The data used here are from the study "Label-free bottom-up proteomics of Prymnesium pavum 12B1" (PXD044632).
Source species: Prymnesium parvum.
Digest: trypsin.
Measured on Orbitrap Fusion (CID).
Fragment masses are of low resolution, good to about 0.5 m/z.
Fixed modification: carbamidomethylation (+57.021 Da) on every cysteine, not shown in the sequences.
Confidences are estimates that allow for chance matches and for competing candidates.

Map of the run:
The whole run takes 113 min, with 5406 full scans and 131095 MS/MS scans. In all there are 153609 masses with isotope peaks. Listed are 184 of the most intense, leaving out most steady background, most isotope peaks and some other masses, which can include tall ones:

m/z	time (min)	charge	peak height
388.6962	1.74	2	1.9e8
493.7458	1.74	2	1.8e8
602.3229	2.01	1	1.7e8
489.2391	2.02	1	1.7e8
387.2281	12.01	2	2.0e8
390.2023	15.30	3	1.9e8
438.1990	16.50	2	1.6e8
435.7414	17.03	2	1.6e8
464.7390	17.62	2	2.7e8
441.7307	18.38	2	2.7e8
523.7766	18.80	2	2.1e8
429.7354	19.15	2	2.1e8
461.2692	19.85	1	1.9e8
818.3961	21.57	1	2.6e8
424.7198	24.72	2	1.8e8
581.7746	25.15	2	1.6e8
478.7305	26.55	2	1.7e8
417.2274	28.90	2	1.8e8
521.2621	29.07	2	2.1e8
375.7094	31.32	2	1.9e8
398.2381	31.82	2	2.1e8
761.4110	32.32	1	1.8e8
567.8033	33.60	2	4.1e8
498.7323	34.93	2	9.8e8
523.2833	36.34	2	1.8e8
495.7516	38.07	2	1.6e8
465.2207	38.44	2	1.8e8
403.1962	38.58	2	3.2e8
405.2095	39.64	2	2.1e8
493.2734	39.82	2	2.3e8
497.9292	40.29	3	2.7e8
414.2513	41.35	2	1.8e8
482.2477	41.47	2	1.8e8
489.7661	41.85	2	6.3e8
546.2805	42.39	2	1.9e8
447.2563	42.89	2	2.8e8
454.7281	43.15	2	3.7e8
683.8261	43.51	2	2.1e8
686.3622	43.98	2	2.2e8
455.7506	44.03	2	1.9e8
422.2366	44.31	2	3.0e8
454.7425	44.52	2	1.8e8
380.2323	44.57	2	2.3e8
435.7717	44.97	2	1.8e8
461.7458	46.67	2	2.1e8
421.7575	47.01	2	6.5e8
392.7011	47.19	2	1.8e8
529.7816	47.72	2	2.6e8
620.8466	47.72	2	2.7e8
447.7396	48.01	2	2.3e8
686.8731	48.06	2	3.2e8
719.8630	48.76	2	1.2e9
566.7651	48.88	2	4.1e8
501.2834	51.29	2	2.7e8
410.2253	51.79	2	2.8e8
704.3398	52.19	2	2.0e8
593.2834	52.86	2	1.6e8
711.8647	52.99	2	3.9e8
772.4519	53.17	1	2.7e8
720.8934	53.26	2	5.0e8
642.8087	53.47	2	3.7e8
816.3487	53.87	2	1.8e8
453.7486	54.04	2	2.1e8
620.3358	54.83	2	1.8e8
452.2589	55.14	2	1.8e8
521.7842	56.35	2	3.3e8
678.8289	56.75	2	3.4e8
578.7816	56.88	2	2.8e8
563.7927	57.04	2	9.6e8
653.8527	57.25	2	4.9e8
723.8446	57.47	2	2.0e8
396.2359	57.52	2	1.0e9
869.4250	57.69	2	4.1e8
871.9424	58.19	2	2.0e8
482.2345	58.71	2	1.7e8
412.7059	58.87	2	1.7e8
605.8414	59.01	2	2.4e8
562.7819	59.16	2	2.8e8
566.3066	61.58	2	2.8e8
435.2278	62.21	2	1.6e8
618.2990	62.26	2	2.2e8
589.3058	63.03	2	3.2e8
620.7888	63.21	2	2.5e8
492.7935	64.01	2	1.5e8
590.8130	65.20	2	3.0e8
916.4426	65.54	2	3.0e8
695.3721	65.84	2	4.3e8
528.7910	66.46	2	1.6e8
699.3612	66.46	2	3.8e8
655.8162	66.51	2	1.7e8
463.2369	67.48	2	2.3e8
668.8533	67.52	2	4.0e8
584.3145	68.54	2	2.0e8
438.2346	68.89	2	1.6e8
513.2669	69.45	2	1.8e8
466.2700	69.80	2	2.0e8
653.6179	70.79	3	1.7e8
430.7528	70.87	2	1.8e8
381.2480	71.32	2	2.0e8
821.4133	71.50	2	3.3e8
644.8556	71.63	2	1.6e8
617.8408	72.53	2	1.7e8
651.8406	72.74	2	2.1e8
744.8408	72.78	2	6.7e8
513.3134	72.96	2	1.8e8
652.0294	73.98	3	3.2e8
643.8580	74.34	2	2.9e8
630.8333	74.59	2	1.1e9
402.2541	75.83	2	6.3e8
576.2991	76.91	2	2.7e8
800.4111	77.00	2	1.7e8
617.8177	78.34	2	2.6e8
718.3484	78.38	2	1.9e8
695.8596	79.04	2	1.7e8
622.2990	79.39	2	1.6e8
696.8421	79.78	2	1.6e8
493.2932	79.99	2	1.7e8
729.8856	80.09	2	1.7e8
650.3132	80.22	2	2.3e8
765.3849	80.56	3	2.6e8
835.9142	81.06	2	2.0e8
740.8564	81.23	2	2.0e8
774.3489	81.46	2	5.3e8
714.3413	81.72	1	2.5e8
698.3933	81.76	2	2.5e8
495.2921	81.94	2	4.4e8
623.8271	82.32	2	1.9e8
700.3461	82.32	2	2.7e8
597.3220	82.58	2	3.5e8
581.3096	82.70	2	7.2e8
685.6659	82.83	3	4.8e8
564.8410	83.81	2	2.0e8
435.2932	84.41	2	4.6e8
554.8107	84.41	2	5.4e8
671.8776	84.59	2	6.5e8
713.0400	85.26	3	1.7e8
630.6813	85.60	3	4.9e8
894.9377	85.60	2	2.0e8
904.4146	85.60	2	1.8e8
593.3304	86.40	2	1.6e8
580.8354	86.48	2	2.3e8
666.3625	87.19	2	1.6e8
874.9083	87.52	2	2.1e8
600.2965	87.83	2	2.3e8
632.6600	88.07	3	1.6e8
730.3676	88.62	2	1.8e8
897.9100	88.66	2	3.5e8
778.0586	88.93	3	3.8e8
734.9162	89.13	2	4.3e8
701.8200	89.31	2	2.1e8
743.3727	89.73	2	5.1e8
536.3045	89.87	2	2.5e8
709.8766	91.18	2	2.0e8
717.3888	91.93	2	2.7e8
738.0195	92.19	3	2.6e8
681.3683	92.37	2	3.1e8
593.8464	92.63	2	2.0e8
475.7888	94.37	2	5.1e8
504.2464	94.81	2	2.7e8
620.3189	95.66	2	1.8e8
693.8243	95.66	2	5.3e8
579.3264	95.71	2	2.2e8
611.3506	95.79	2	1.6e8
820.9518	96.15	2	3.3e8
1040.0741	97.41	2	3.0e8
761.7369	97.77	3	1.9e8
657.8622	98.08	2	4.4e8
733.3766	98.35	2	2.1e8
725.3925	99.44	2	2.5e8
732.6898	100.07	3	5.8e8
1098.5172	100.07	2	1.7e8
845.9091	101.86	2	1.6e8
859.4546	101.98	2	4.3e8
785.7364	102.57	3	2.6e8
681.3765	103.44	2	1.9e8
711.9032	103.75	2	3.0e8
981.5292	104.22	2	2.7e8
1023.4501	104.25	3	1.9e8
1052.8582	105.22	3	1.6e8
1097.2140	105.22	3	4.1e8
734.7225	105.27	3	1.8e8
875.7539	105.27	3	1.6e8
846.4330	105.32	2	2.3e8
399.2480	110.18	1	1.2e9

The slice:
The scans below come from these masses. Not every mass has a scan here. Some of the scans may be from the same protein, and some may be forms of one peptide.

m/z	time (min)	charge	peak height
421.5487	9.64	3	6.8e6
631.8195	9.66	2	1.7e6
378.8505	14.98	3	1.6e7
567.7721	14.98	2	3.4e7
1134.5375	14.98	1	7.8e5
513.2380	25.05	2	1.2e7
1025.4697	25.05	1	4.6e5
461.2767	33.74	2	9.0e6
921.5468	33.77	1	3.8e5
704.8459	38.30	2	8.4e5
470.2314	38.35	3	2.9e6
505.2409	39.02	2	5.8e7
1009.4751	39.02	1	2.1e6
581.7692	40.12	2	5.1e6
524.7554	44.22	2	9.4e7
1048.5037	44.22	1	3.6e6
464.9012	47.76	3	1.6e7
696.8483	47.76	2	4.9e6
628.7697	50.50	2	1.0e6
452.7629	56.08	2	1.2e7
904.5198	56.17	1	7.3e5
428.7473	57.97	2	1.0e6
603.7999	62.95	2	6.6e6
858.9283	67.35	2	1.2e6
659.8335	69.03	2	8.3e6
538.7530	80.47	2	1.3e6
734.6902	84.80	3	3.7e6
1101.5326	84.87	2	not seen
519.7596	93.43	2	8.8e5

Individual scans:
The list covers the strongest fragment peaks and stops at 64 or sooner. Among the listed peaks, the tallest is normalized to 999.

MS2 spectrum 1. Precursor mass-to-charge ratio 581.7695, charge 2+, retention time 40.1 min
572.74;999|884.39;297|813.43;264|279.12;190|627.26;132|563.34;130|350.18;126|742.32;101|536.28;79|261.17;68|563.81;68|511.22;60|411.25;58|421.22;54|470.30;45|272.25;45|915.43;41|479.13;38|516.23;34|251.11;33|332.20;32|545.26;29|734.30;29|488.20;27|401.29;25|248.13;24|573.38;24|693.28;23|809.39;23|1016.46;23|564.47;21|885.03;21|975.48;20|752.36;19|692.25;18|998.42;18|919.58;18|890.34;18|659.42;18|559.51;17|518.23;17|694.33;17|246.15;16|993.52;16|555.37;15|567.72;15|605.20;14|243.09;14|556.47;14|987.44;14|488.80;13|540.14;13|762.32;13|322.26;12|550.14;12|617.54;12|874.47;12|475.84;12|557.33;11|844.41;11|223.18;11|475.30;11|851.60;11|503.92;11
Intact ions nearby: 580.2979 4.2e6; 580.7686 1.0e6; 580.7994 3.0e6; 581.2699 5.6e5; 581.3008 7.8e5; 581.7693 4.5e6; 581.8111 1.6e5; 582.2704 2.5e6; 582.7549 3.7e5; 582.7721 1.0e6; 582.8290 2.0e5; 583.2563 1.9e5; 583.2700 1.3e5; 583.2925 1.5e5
What each peak is: {"248.13": "y2", "411.25": "y3", "627.26": "y5", "742.32": "y6", "813.43": "y7", "884.39": "y8", "511.22": "y9++", "279.12": "b2", "350.18": "b3", "421.22": "b4", "536.28": "b5", "915.43": "b8", "1016.46": "b9", "261.17": "b2-H2O", "332.20": "b3-H2O", "734.30": "b7-H2O", "251.11": "a2", "572.74": "parent-H2O++"}
Suggested sequence: [Formyl]-IHAADSEYTK
Conf.: fairly confident

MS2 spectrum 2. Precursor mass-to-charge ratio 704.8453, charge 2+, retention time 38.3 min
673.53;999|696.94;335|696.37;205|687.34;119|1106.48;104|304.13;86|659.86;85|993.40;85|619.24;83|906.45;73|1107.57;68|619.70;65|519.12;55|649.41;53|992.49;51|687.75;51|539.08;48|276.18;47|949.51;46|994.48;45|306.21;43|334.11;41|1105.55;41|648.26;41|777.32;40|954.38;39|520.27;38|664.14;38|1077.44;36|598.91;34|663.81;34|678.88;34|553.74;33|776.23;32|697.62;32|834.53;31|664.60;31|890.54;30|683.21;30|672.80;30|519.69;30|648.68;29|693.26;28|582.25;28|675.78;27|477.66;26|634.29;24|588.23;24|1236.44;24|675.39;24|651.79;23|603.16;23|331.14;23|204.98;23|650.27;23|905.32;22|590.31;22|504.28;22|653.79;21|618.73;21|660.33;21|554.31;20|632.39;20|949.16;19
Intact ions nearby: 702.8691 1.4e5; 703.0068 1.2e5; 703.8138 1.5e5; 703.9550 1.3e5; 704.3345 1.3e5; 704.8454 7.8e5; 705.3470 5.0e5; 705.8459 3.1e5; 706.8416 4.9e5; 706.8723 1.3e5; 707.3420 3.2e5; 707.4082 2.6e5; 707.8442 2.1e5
What each peak is: {"519.12": "y4", "648.26": "y5", "992.49": "y8", "1105.55": "y9", "204.98": "b2", "304.13": "b3", "504.28": "b5", "890.54": "b8", "276.18": "a3"}
Suggested sequence: M[Oxidation]GVLSEKECIAR
Conf.: fairly confident

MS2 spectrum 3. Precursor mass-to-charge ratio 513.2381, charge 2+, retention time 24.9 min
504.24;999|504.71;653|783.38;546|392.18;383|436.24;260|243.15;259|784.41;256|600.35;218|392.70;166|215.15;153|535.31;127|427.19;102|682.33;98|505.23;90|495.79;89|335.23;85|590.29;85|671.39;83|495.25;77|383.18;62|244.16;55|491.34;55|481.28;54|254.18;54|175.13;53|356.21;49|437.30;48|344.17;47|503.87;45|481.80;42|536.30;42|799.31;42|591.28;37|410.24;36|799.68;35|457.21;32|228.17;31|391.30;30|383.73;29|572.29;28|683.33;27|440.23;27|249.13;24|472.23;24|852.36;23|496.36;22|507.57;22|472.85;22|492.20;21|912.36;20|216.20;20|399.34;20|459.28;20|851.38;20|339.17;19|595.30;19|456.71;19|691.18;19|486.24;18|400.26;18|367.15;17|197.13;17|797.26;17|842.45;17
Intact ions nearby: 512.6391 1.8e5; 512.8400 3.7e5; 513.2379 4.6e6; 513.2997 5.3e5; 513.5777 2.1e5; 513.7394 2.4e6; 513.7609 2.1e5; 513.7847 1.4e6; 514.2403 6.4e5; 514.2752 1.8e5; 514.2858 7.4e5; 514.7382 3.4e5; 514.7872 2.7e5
What each peak is: {"175.13": "y1", "335.23": "y2", "436.24": "y3", "535.31": "y4", "682.33": "y5", "783.38": "y6", "392.18": "y6++", "912.36": "y7", "243.15": "b2", "344.17": "b3", "491.34": "b4", "590.29": "b5", "851.38": "b7", "572.29": "b5-H2O", "215.15": "a2", "504.24": "parent-H2O++", "437.30": "y3 isotope", "492.20": "b4 isotope", "536.30": "y4 isotope", "591.28": "b5 isotope", "683.33": "y5 isotope", "784.41": "y6 isotope"}
Suggested sequence: LETM[Oxidation]VTCR
Conf.: confident

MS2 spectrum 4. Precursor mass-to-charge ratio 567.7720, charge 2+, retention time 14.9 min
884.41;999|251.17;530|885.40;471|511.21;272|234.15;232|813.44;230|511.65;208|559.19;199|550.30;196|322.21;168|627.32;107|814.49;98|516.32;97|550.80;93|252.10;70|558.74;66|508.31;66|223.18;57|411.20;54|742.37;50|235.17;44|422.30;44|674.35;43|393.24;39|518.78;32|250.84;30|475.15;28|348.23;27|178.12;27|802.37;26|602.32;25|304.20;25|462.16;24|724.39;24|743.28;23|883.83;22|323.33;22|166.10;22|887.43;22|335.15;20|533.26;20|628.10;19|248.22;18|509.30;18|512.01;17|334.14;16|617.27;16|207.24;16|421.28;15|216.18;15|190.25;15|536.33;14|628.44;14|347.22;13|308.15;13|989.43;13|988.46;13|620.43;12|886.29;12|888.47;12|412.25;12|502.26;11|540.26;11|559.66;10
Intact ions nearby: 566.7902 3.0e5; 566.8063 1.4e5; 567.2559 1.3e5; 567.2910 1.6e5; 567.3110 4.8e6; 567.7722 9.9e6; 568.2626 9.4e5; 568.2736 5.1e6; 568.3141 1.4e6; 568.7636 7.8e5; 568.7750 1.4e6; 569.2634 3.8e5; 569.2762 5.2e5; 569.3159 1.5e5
Relative to scan 1, the neutral mass is about 27.99 Da lighter. Shared peaks include scan 1's y2, y3, y5, y6, y7, y8 and y9++. Shifted by that mass: scan 1's b2 to 251.17, b3 to 322.21, b5 to 508.31, b8 to 887.43, b9 to 988.46.
What each peak is: {"248.22": "y2", "411.20": "y3", "540.26": "y4", "627.32": "y5", "742.37": "y6", "813.44": "y7", "884.41": "y8", "511.21": "y9++", "251.17": "b2", "322.21": "b3", "508.31": "b5", "887.43": "b8", "988.46": "b9", "234.15": "b2-NH3", "304.20": "b3-H2O", "223.18": "a2", "412.25": "y3 isotope", "509.30": "b5 isotope", "743.28": "y6 isotope", "814.49": "y7 isotope", "885.40": "y8 isotope", "888.47": "b8 isotope"}
Suggested sequence: IHAADSEYTK
Conf.: confident

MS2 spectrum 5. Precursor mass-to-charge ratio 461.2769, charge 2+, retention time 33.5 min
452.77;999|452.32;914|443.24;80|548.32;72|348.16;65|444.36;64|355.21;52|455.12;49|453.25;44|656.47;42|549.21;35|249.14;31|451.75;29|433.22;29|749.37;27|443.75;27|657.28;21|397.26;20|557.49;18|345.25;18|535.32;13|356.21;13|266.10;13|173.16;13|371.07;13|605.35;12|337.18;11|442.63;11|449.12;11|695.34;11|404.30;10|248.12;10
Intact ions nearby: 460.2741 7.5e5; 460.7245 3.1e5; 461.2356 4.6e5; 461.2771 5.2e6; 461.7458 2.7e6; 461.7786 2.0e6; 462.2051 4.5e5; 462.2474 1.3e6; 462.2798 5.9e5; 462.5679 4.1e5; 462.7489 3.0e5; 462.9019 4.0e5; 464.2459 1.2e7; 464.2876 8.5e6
What each peak is: {"656.47": "y6", "397.26": "y7++", "249.14": "b2-NH3", "348.16": "b3-NH3", "452.77": "parent-H2O++", "657.28": "y6 isotope"}
Suggested sequence: QHVLPSIK
Conf.: confident

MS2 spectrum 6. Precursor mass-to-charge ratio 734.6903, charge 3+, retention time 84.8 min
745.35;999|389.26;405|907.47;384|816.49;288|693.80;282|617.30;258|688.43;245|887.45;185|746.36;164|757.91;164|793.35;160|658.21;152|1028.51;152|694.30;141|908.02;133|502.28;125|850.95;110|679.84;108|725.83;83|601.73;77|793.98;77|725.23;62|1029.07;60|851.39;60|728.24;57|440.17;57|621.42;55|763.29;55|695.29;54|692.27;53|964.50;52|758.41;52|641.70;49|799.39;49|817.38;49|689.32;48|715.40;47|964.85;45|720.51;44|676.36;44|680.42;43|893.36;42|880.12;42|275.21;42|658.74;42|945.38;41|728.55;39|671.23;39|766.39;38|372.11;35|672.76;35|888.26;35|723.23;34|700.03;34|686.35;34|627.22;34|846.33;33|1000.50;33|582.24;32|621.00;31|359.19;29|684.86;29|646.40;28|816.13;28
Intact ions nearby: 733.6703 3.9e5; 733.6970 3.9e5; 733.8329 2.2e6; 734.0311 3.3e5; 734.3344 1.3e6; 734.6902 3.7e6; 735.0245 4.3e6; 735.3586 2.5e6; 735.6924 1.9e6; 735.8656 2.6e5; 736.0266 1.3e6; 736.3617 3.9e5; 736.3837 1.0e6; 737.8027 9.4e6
What each peak is: {"275.21": "y2", "389.26": "y3", "502.28": "y4", "617.30": "y5", "688.43": "y6", "745.35": "y7", "816.49": "y8", "887.45": "y9", "1000.50": "y10", "846.33": "b8", "945.38": "b9", "601.73": "b12++", "658.21": "b13++", "693.80": "b14++", "757.91": "b16++", "793.35": "b17++", "850.95": "b18++", "907.47": "b19++", "964.50": "b20++", "799.39": "y8-NH3", "689.32": "y6 isotope", "746.36": "y7 isotope", "817.38": "y8 isotope", "888.26": "y9 isotope"}
Suggested sequence: FDDKDPGAVDAALAAGADINQK
Conf.: confident

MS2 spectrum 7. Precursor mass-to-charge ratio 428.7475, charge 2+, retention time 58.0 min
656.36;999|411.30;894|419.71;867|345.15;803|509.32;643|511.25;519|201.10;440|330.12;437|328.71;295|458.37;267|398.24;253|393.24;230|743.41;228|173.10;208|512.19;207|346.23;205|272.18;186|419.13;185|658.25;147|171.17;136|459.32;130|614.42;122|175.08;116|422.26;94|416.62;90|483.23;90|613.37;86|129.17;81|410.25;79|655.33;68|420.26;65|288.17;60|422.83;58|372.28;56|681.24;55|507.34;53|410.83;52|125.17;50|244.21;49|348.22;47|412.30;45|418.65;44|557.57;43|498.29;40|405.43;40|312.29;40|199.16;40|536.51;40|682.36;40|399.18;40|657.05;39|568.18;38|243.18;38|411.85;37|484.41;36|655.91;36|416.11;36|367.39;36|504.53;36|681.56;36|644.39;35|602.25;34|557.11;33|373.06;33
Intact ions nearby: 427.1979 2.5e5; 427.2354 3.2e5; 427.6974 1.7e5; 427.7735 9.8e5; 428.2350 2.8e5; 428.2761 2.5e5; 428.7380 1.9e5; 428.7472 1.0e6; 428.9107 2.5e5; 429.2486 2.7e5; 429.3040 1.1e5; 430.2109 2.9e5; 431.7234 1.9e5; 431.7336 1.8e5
What each peak is: {"244.21": "y2", "509.32": "y5", "656.36": "y6", "328.71": "y6++", "743.41": "y7", "201.10": "b2", "348.22": "b3", "613.37": "b6", "129.17": "y1-H2O", "330.12": "b3-H2O", "173.10": "a2", "419.71": "parent-H2O++"}
Suggested sequence: LSFPPAPK
Conf.: fairly confident

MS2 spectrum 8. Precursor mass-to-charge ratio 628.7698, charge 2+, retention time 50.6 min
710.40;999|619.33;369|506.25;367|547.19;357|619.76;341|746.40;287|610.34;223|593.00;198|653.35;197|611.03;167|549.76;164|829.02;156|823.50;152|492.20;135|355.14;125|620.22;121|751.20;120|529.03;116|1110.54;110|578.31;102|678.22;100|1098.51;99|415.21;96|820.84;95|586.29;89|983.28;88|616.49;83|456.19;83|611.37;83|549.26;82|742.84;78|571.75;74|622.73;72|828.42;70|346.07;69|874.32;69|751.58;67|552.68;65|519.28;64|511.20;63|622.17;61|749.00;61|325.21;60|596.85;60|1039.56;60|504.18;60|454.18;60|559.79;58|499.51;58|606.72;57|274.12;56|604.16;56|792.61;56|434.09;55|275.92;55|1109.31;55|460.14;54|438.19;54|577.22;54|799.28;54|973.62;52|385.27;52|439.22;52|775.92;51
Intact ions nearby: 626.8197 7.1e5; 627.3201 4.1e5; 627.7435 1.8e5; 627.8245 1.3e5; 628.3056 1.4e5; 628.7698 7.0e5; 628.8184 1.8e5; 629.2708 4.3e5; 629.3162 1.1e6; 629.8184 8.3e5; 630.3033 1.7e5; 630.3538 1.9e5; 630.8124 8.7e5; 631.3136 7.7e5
What each peak is: {"506.25": "y4", "653.35": "y5", "710.40": "y6", "823.50": "y7", "492.20": "y8++", "1098.51": "y9", "549.76": "y9++", "274.12": "b3", "434.09": "b4", "547.19": "b5", "604.16": "b6", "1039.56": "b9", "1110.54": "b10", "586.29": "b6-H2O", "519.28": "a5", "619.33": "parent-H2O++"}
Suggested sequence: SADCLGFCQAK
Conf.: confident

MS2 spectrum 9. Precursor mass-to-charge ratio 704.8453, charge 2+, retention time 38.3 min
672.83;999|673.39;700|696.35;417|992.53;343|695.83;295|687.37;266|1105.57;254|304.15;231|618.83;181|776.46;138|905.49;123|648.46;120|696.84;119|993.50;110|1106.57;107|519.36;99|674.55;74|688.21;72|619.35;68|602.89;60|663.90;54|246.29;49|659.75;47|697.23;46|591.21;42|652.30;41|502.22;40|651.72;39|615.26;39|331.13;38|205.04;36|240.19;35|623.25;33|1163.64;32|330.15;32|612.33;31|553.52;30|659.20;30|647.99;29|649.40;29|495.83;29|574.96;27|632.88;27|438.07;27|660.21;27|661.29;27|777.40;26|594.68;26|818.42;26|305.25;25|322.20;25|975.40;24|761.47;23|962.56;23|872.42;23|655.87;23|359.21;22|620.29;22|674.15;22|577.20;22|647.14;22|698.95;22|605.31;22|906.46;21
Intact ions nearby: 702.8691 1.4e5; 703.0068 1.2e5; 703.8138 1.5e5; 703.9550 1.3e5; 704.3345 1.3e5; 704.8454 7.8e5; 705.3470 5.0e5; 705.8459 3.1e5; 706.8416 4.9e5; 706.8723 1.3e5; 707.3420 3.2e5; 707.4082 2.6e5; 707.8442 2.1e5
Same precursor as scan 2 and at about the same time. The peaks in common include that scan's b2, b3, y4, y5, y8 and y9.
What each peak is: {"246.29": "y2", "359.21": "y3", "519.36": "y4", "648.46": "y5", "776.46": "y6", "905.49": "y7", "992.53": "y8", "1105.57": "y9", "602.89": "y10++", "205.04": "b2", "304.15": "b3", "761.47": "b7", "1163.64": "b10", "502.22": "y4-NH3", "615.26": "b6-H2O", "872.42": "b8-H2O", "605.31": "a6", "695.83": "parent-H2O++", "649.40": "y5 isotope", "777.40": "y6 isotope", "906.46": "y7 isotope", "993.50": "y8 isotope", "1106.57": "y9 isotope"}
Suggested sequence: M[Oxidation]GVLSEKECIAR
Conf.: confident

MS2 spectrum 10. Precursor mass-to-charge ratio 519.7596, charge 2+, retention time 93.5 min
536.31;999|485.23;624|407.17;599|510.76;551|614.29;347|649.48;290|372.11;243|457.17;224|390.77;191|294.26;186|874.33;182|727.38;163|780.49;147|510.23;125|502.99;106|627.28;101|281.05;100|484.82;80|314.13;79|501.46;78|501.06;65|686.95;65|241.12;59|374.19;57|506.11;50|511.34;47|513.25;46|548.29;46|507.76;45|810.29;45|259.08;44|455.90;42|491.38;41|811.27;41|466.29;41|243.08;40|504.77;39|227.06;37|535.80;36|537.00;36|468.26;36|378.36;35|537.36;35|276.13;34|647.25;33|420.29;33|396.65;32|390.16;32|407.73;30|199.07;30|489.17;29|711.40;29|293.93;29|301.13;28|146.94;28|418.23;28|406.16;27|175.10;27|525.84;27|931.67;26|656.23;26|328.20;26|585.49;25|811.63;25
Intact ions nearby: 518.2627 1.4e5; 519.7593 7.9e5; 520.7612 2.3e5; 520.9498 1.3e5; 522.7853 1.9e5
What each peak is: {"294.26": "y2", "407.17": "y3", "536.31": "y4", "649.48": "y5", "780.49": "y6", "390.77": "y6++", "259.08": "b2", "390.16": "b3", "502.99": "b4", "276.13": "y2-H2O", "241.12": "b2-H2O", "372.11": "b3-H2O", "485.23": "b4-H2O", "614.29": "b5-H2O", "727.38": "b6-H2O", "874.33": "b7-H2O", "510.76": "parent-H2O++"}
Suggested sequence: EEMLELFK
Conf.: fairly confident

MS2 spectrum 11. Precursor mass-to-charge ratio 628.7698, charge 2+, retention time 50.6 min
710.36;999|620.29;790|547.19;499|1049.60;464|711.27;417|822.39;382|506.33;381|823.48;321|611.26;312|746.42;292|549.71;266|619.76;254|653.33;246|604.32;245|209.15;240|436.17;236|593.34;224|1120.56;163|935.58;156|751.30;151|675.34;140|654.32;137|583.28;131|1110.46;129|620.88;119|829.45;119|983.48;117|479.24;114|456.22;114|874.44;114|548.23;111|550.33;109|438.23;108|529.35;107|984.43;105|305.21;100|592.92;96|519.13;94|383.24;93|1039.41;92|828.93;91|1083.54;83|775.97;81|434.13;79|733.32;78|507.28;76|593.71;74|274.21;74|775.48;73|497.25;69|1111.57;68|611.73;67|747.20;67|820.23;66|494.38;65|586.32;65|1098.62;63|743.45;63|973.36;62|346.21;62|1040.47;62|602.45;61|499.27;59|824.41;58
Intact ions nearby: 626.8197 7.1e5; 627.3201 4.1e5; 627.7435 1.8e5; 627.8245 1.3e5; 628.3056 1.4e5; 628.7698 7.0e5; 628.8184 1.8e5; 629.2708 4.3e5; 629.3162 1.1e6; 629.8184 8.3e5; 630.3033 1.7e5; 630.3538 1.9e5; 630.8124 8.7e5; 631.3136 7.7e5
The same precursor as scan 8 and at about the same time. The peaks in common include that scan's b9, b10, y4, y5, y6, y7, y9 and y9++.
What each peak is: {"346.21": "y3", "506.33": "y4", "653.33": "y5", "710.36": "y6", "823.48": "y7", "983.48": "y8", "1098.62": "y9", "549.71": "y9++", "274.21": "b3", "434.13": "b4", "547.19": "b5", "604.32": "b6", "751.30": "b7", "1039.41": "b9", "1110.46": "b10", "586.32": "b6-H2O", "733.32": "b7-H2O", "619.76": "parent-H2O++", "507.28": "y4 isotope", "548.23": "b5 isotope", "654.32": "y5 isotope", "711.27": "y6 isotope", "824.41": "y7 isotope", "1040.47": "b9 isotope", "1111.57": "b10 isotope"}
Suggested sequence: SADCLGFCQAK
Conf.: confident

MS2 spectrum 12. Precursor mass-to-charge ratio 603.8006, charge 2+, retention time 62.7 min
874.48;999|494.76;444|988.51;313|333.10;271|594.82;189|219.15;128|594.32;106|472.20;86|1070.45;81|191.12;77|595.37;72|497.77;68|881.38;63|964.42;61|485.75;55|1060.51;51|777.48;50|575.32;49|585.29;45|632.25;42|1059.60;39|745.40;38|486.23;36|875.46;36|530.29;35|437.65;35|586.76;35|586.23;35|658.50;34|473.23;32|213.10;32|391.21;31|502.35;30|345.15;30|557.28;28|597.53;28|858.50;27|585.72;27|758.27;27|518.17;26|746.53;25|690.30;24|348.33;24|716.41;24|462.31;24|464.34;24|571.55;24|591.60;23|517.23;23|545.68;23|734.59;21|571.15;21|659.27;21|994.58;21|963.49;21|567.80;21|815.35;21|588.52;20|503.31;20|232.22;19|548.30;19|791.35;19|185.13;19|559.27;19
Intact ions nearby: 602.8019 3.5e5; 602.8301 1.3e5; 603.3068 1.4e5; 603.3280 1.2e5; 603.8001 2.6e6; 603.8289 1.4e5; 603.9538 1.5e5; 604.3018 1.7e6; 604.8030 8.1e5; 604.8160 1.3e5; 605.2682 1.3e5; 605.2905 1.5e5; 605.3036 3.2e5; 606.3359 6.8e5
What each peak is: {"575.32": "y5", "690.30": "y6", "777.48": "y7", "874.48": "y8", "988.51": "y9", "494.76": "y9++", "1059.60": "y10", "530.29": "y10++", "219.15": "b2", "333.10": "b3", "517.23": "b5", "632.25": "b6", "1060.51": "b10", "557.28": "y5-H2O", "191.12": "a2", "594.82": "parent-H2O++", "875.46": "y8 isotope"}
Suggested sequence: FANPSDSDLIK
Conf.: confident

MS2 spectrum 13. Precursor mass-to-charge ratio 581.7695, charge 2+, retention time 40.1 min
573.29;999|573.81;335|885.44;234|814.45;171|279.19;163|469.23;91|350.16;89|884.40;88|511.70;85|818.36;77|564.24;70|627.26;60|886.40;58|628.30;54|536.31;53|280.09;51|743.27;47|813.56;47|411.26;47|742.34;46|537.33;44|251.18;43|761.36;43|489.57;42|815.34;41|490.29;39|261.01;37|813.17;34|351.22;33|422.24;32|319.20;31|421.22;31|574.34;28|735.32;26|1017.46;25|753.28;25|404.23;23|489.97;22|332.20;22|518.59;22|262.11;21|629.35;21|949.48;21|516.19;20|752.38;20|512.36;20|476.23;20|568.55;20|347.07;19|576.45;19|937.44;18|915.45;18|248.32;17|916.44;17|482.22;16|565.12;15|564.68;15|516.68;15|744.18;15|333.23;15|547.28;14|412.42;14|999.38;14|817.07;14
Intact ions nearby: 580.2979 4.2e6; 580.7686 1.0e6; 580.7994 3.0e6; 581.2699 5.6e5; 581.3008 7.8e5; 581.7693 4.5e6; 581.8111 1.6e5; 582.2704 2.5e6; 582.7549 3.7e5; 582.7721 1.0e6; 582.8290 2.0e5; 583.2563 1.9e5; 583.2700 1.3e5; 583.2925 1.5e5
The same precursor as scan 1 and at about the same time. Shared peaks include scan 1's b4, b5, b8, y3, y5, y6, y8 and y9++.
What each peak is: {"411.26": "y3", "627.26": "y5", "742.34": "y6", "884.40": "y8", "511.70": "y9++", "279.19": "b2", "350.16": "b3", "421.22": "b4", "536.31": "b5", "752.38": "b7", "915.45": "b8", "332.20": "b3-H2O", "251.18": "a2", "412.42": "y3 isotope"}
Suggested sequence: [Formyl]-IHAADSEYTK
Conf.: fairly confident

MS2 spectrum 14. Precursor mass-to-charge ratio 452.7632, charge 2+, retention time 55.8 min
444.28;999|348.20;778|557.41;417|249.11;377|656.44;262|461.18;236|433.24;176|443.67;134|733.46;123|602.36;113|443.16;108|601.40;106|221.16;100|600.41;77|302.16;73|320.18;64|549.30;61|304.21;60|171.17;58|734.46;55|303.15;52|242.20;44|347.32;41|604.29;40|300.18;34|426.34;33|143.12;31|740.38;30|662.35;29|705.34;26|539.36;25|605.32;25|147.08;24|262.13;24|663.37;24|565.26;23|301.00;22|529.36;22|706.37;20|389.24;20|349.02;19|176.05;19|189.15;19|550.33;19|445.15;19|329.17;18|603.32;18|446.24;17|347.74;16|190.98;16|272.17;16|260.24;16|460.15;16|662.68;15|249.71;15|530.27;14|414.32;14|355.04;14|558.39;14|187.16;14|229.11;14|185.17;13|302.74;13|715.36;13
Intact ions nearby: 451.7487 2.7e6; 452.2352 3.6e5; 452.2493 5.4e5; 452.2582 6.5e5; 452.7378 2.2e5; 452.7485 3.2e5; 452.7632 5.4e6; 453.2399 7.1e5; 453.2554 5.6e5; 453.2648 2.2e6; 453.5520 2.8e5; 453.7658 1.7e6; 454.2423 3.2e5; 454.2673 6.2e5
What each peak is: {"147.08": "y1", "347.32": "y3", "444.28": "y4", "557.41": "y5", "656.44": "y6", "249.11": "b2", "348.20": "b3", "461.18": "b4", "242.20": "y2-H2O", "426.34": "y4-H2O", "539.36": "y5-H2O", "443.16": "b4-H2O", "740.38": "b7-H2O", "221.16": "a2", "320.18": "a3", "433.24": "a4", "443.67": "parent-H2O++", "445.15": "y4 isotope"}
Suggested sequence: [Gln->pyro-Glu]-QHVLPSIK
Conf.: confident

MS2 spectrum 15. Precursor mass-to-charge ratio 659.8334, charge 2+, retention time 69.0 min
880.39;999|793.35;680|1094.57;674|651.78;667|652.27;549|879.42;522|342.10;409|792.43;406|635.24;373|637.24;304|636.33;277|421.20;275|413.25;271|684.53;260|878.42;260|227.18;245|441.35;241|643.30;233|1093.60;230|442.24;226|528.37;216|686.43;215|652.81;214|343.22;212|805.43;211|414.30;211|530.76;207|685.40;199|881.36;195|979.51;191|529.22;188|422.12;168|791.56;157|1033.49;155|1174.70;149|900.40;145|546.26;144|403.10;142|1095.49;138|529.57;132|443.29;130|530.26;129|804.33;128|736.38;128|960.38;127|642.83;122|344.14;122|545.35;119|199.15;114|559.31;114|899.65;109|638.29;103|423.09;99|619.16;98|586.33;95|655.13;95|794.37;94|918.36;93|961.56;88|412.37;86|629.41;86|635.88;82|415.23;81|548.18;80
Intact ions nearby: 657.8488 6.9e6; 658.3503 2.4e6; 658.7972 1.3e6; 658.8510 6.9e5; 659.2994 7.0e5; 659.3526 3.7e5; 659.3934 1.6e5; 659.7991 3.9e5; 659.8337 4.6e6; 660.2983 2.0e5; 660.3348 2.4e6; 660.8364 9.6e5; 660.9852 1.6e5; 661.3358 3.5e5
What each peak is: {"421.20": "y3", "635.24": "y5", "791.56": "y7", "878.42": "y8", "227.18": "b2", "342.10": "b3", "441.35": "b4", "528.37": "b5", "684.53": "b7", "403.10": "y3-H2O", "880.39": "b9-H2O", "199.15": "a2", "413.25": "a4", "651.78": "parent-NH3++", "881.36": "b9-H2O isotope"}
Suggested sequence: LLDVSGVDVNCK
Conf.: confident

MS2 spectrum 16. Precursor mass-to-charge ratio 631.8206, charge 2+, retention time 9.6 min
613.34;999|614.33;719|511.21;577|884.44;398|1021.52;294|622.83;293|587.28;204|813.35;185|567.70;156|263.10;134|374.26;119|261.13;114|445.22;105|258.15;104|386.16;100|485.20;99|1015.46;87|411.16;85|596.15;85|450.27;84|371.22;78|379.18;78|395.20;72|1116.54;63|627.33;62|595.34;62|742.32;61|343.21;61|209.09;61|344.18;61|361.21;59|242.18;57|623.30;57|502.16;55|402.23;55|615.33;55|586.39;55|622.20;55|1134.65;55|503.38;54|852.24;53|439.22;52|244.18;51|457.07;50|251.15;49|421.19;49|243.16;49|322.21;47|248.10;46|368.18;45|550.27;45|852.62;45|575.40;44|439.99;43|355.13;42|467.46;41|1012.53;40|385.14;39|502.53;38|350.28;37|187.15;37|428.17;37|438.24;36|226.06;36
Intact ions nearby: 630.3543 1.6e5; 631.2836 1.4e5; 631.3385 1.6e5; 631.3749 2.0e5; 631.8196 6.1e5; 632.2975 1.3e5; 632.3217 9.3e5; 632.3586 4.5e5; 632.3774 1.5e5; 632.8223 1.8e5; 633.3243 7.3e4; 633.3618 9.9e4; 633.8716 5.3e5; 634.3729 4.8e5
Against scan 4, the neutral mass is about 128.10 Da heavier. The peaks in common include that scan's y2, y3, y5, y6, y7, y8 and y9++. Shifted by that mass: that scan's b2 to 379.18 (b3 here), b3 to 450.27 (b4 here), b8 to 1015.46 (b9 here).
What each peak is: {"248.10": "y2", "411.16": "y3", "627.33": "y5", "742.32": "y6", "813.35": "y7", "884.44": "y8", "1021.52": "y9", "511.21": "y9++", "1134.65": "y10", "567.70": "y10++", "242.18": "b2", "379.18": "b3", "450.27": "b4", "261.13": "b5++", "1015.46": "b9", "361.21": "b3-H2O", "622.83": "parent-H2O++"}
Suggested sequence: KIHAADSEYTK
Conf.: confident

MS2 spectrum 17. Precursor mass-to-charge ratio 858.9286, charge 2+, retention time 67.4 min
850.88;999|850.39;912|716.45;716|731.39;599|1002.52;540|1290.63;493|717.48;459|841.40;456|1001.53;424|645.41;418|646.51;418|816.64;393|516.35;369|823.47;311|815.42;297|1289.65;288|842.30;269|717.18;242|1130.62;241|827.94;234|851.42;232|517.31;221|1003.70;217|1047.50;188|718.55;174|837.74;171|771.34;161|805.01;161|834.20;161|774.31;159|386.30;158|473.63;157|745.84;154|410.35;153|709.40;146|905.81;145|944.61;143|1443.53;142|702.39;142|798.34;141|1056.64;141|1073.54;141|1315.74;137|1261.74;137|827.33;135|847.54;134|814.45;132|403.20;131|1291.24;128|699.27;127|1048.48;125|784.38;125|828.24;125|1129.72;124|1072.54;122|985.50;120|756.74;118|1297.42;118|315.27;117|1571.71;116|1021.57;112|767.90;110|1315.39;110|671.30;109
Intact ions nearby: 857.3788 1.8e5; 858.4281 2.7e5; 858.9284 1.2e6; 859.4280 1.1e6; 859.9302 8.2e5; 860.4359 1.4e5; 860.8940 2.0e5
What each peak is: {"403.20": "y3", "516.35": "y4", "645.41": "y5", "716.45": "y6", "815.42": "y7", "944.61": "y8", "1001.53": "y9", "1129.72": "y10", "1289.65": "y11", "315.27": "b3", "1072.54": "b10", "386.30": "y3-NH3", "410.35": "b4-H2O", "699.27": "b6-NH3", "850.39": "parent-H2O++", "850.88": "parent-NH3++"}
Suggested sequence: LNSLCQGEVAELQQK
Conf.: confident

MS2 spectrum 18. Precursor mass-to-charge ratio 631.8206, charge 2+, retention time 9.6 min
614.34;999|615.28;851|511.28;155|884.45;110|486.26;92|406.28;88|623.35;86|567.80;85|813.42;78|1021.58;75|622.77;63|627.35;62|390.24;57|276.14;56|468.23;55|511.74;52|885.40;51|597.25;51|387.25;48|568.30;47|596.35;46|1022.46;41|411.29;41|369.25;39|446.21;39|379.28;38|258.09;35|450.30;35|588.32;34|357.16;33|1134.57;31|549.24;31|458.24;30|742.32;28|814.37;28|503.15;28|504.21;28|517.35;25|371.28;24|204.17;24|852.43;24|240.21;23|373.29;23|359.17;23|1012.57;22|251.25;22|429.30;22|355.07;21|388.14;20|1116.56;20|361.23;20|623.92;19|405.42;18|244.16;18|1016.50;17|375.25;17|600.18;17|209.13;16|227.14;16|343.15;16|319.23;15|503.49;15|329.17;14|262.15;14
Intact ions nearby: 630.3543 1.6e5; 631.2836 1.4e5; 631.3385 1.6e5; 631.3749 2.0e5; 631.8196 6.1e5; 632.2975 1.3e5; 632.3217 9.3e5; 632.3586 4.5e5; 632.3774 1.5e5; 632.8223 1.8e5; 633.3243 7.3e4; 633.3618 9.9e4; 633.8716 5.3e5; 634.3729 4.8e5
Same precursor as scan 16 and at about the same time. The peaks in common include scan 16's y5, y6, y7, y8, y9, y9++, y10 and y10++.
What each peak is: {"411.29": "y3", "627.35": "y5", "742.32": "y6", "813.42": "y7", "884.45": "y8", "1021.58": "y9", "511.28": "y9++", "1134.57": "y10", "567.80": "y10++", "379.28": "b3", "450.30": "b4", "852.43": "b8", "361.23": "b3-H2O", "814.37": "y7 isotope", "885.40": "y8 isotope", "1022.46": "y9 isotope"}
Suggested sequence: KIHAADSEYTK
Conf.: confident

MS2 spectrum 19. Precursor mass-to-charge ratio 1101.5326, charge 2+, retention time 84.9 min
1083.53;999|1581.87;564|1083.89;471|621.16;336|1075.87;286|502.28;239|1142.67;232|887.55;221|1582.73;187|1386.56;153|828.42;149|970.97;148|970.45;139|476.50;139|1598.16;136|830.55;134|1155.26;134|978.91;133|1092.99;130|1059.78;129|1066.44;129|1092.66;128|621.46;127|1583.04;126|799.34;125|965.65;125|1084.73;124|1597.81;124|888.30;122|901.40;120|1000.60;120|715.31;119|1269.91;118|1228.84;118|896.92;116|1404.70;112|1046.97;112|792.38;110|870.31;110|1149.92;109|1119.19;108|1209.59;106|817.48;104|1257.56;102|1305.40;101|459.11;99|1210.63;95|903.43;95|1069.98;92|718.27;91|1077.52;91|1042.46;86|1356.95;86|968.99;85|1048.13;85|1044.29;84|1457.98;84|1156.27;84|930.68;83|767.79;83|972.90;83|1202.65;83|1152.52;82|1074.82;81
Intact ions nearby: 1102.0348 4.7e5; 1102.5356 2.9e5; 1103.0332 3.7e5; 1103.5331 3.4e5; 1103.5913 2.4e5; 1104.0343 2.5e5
Same neutral mass as scan 6, at another charge and at about the same time. Shared peaks include that scan's y4, y9 and y10.
What each peak is: {"502.28": "y4", "887.55": "y9", "1000.60": "y10", "1142.67": "y12", "1257.56": "y13", "1356.95": "y14", "1581.87": "y17", "621.16": "b5", "718.27": "b6", "1202.65": "b12", "1386.56": "b14", "799.34": "y8-NH3", "828.42": "b8-H2O", "1042.46": "b10-H2O", "1092.66": "parent-H2O++", "1582.73": "y17 isotope"}
Suggested sequence: FDDKDPGAVDAALAAGADINQK
Conf.: confident

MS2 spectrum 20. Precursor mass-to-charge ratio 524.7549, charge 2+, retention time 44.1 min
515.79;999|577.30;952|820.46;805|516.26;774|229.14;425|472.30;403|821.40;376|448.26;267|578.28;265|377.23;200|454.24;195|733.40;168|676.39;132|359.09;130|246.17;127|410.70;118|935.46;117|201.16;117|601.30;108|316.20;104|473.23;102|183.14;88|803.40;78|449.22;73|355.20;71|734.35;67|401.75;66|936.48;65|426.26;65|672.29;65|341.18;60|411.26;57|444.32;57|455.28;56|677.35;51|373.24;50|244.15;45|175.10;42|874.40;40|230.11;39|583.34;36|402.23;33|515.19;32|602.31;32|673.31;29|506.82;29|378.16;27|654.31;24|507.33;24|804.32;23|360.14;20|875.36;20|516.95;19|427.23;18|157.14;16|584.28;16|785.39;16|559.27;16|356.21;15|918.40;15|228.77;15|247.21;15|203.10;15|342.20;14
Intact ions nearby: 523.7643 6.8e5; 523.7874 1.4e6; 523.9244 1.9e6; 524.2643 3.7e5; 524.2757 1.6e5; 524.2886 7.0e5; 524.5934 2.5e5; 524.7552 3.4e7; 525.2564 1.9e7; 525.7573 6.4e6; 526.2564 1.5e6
What each peak is: {"175.10": "y1", "246.17": "y2", "377.23": "y3", "448.26": "y4", "577.30": "y5", "676.39": "y6", "733.40": "y7", "820.46": "y8", "410.70": "y8++", "935.46": "y9", "229.14": "b2", "316.20": "b3", "373.24": "b4", "472.30": "b5", "601.30": "b6", "672.29": "b7", "874.40": "b9", "157.14": "y1-H2O", "559.27": "y5-H2O", "355.20": "b4-H2O", "454.24": "b5-H2O", "583.34": "b6-H2O", "654.31": "b7-H2O", "785.39": "b8-H2O", "201.16": "a2", "444.32": "a5", "515.79": "parent-H2O++", "356.21": "b4-H2O isotope", "378.16": "y3 isotope", "449.22": "y4 isotope", "455.28": "b5-H2O isotope", "473.23": "b5 isotope", "578.28": "y5 isotope", "584.28": "b6-H2O isotope", "602.31": "b6 isotope", "673.31": "b7 isotope", "677.35": "y6 isotope", "734.35": "y7 isotope", "821.40": "y8 isotope", "875.36": "b9 isotope", "936.48": "y9 isotope"}
Suggested sequence: IDSGVEAMAR
Conf.: confident

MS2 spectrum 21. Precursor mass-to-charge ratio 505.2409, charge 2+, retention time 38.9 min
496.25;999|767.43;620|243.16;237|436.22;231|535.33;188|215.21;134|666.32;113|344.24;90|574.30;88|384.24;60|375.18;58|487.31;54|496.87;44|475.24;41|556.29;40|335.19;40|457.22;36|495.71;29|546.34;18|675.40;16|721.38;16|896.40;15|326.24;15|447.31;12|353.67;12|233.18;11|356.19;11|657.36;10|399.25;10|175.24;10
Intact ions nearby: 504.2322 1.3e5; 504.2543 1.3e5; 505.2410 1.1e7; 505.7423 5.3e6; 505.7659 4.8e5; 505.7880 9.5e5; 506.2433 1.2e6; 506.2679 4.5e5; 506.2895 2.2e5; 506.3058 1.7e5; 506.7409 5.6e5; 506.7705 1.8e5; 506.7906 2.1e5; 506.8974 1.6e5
Relative to scan 3, the neutral mass is about 15.99 Da lighter. Recurring here: that scan's b2, b3, y2, y3 and y4. Shifted by that mass, divided by the ion's charge: that scan's b4 to 475.24, b5 to 574.30, y5 to 666.32, y6 to 767.43, y6++ to 384.24.
What each peak is: {"335.19": "y2", "436.22": "y3", "535.33": "y4", "666.32": "y5", "767.43": "y6", "384.24": "y6++", "243.16": "b2", "344.24": "b3", "475.24": "b4", "574.30": "b5", "675.40": "b6", "375.18": "y6-H2O++", "326.24": "b3-H2O", "457.22": "b4-H2O", "556.29": "b5-H2O", "657.36": "b6-H2O", "215.21": "a2", "496.25": "parent-H2O++"}
Suggested sequence: LETMVTCR
Conf.: confident

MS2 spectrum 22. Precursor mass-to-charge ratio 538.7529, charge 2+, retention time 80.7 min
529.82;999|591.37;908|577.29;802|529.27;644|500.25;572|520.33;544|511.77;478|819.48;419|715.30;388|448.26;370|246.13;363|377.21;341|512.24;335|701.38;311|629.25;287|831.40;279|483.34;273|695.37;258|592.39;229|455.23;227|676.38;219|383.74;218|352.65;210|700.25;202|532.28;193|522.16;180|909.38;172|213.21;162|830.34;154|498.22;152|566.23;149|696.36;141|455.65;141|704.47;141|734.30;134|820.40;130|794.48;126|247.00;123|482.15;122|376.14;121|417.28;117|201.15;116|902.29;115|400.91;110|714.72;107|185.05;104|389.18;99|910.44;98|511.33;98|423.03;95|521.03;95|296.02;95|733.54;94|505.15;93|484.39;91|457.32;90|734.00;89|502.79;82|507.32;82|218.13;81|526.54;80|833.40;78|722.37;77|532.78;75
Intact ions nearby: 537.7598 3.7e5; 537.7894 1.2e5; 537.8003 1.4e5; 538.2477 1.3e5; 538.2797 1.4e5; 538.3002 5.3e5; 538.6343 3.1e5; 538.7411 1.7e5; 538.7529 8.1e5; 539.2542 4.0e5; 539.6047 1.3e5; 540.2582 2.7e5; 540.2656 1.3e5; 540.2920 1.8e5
Against scan 20, this peptide measures about 28.00 Da heavier. Recurring here: scan 20's y2, y3, y4, y5, y6 and y8. Moved by the same mass: that scan's b5 to 500.25, b6 to 629.25, b7 to 700.25.
What each peak is: {"246.13": "y2", "377.21": "y3", "448.26": "y4", "577.29": "y5", "676.38": "y6", "820.40": "y8", "500.25": "b5", "629.25": "b6", "700.25": "b7", "831.40": "b8", "482.15": "b5-H2O", "529.82": "parent-H2O++"}
Suggested sequence: [Formyl]-IDSGVEAMAR
Conf.: fairly confident

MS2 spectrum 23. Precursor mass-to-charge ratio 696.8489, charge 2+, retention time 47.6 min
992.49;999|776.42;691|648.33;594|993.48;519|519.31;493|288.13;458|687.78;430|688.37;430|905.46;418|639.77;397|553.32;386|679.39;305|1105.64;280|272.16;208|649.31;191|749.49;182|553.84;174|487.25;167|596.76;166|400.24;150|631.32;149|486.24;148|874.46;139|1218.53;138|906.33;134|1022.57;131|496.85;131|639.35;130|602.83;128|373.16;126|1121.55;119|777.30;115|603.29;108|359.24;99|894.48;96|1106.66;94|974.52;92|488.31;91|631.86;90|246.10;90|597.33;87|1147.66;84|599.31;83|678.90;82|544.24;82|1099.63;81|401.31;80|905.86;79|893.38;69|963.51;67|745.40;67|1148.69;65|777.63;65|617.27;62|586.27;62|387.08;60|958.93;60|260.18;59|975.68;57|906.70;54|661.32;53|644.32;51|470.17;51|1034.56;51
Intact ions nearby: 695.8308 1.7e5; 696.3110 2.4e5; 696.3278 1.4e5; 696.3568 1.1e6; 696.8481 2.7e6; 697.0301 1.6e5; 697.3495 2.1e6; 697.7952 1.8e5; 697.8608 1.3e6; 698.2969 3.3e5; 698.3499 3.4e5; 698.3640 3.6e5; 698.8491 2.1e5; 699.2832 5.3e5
Compared with scan 2, this peptide measures about 15.99 Da lighter. Recurring here: scan 2's y4, y5, y8 and y9. Moved by the same mass: scan 2's b3 to 288.13, b5 to 488.31, b8 to 874.46.
What each peak is: {"246.10": "y2", "359.24": "y3", "519.31": "y4", "648.33": "y5", "776.42": "y6", "905.46": "y7", "992.49": "y8", "496.85": "y8++", "1105.64": "y9", "553.32": "y9++", "602.83": "y10++", "288.13": "b3", "488.31": "b5", "617.27": "b6", "745.40": "b7", "874.46": "b8", "1034.56": "b9", "1147.66": "b10", "1218.53": "b11", "974.52": "y8-H2O", "470.17": "b5-H2O", "599.31": "b6-H2O", "260.18": "a3", "373.16": "a4 or b7++", "631.32": "y5-NH3 or y11++", "687.78": "parent-H2O++", "649.31": "y5 isotope", "777.30": "y6 isotope", "975.68": "y8-H2O isotope", "993.48": "y8 isotope", "1106.66": "y9 isotope", "1148.69": "b10 isotope"}
Suggested sequence: MGVLSEKECIAR
Conf.: confident

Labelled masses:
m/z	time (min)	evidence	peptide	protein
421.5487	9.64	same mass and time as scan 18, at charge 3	KIHAADSEYTK	GS catalytic domain-containing protein (A0AB34II45)
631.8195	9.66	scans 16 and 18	KIHAADSEYTK	GS catalytic domain-containing protein (A0AB34II45)
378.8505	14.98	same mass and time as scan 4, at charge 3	IHAADSEYTK	GS catalytic domain-containing protein (A0AB34II45)
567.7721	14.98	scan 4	IHAADSEYTK	GS catalytic domain-containing protein (A0AB34II45)
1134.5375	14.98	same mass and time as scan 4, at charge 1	IHAADSEYTK	GS catalytic domain-containing protein (A0AB34II45)
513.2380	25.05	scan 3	LETM[Oxidation]VTCR	GS catalytic domain-containing protein (A0AB34II45)
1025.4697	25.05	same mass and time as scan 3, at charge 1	LETM[Oxidation]VTCR	GS catalytic domain-containing protein (A0AB34II45)
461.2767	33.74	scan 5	QHVLPSIK	GS catalytic domain-containing protein (A0AB34II45)
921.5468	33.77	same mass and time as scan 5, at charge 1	QHVLPSIK	GS catalytic domain-containing protein (A0AB34II45)
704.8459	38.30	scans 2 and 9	M[Oxidation]GVLSEKECIAR	GS catalytic domain-containing protein (A0AB34II45)
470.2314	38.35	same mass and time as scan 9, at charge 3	M[Oxidation]GVLSEKECIAR	GS catalytic domain-containing protein (A0AB34II45)
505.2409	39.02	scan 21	LETMVTCR	GS catalytic domain-containing protein (A0AB34II45)
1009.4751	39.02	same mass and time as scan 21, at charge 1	LETMVTCR	GS catalytic domain-containing protein (A0AB34II45)
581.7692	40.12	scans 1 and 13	[Formyl]-IHAADSEYTK	GS catalytic domain-containing protein (A0AB34II45)
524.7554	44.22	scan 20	IDSGVEAMAR	GS catalytic domain-containing protein (A0AB34II45)
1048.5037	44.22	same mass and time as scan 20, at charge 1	IDSGVEAMAR	GS catalytic domain-containing protein (A0AB34II45)
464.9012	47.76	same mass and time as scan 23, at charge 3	MGVLSEKECIAR	GS catalytic domain-containing protein (A0AB34II45)
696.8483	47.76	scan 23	MGVLSEKECIAR	GS catalytic domain-containing protein (A0AB34II45)
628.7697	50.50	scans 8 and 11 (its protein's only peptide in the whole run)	SADCLGFCQAK	CRC domain-containing protein (A0AB34IDJ9) (rests on one peptide)
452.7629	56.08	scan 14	[Gln->pyro-Glu]-QHVLPSIK	GS catalytic domain-containing protein (A0AB34II45)
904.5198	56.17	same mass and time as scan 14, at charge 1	[Gln->pyro-Glu]-QHVLPSIK	GS catalytic domain-containing protein (A0AB34II45)
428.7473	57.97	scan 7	LSFPPAPK	Ankyrin repeat domain-containing protein (A0AB34JKX2)
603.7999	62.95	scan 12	FANPSDSDLIK	Ankyrin repeat domain-containing protein (A0AB34JKX2)
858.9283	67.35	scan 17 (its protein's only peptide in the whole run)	LNSLCQGEVAELQQK	Intraflagellar transport protein 57 homolog (A0AB34JQX8) (rests on one peptide)
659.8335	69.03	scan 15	LLDVSGVDVNCK	Ankyrin repeat domain-containing protein (A0AB34JKX2)
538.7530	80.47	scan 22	[Formyl]-IDSGVEAMAR	GS catalytic domain-containing protein (A0AB34II45)
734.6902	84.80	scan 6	FDDKDPGAVDAALAAGADINQK	Ankyrin repeat domain-containing protein (A0AB34JKX2)
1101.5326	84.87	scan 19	FDDKDPGAVDAALAAGADINQK	Ankyrin repeat domain-containing protein (A0AB34JKX2)
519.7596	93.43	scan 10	EEMLELFK	Ankyrin repeat domain-containing protein (A0AB34JKX2)

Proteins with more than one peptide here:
- Scans 1, 2, 3, 4, 5, 9, 13, 14, 16, 18, 20, 21, 22 and 23: 6 peptides of GS catalytic domain-containing protein (AB1Y20_014018, A0AB34II45). These scans cover residues 557-566, 579-590, 615-622, 644-654 and 663-670 of its 707 residues.
- Scans 6, 7, 10, 12, 15 and 19: 5 peptides of Ankyrin repeat domain-containing protein (AB1Y20_021219, A0AB34JKX2). These scans cover residues 32-42, 46-67, 90-101, 151-158 and 170-177 of its 188 residues.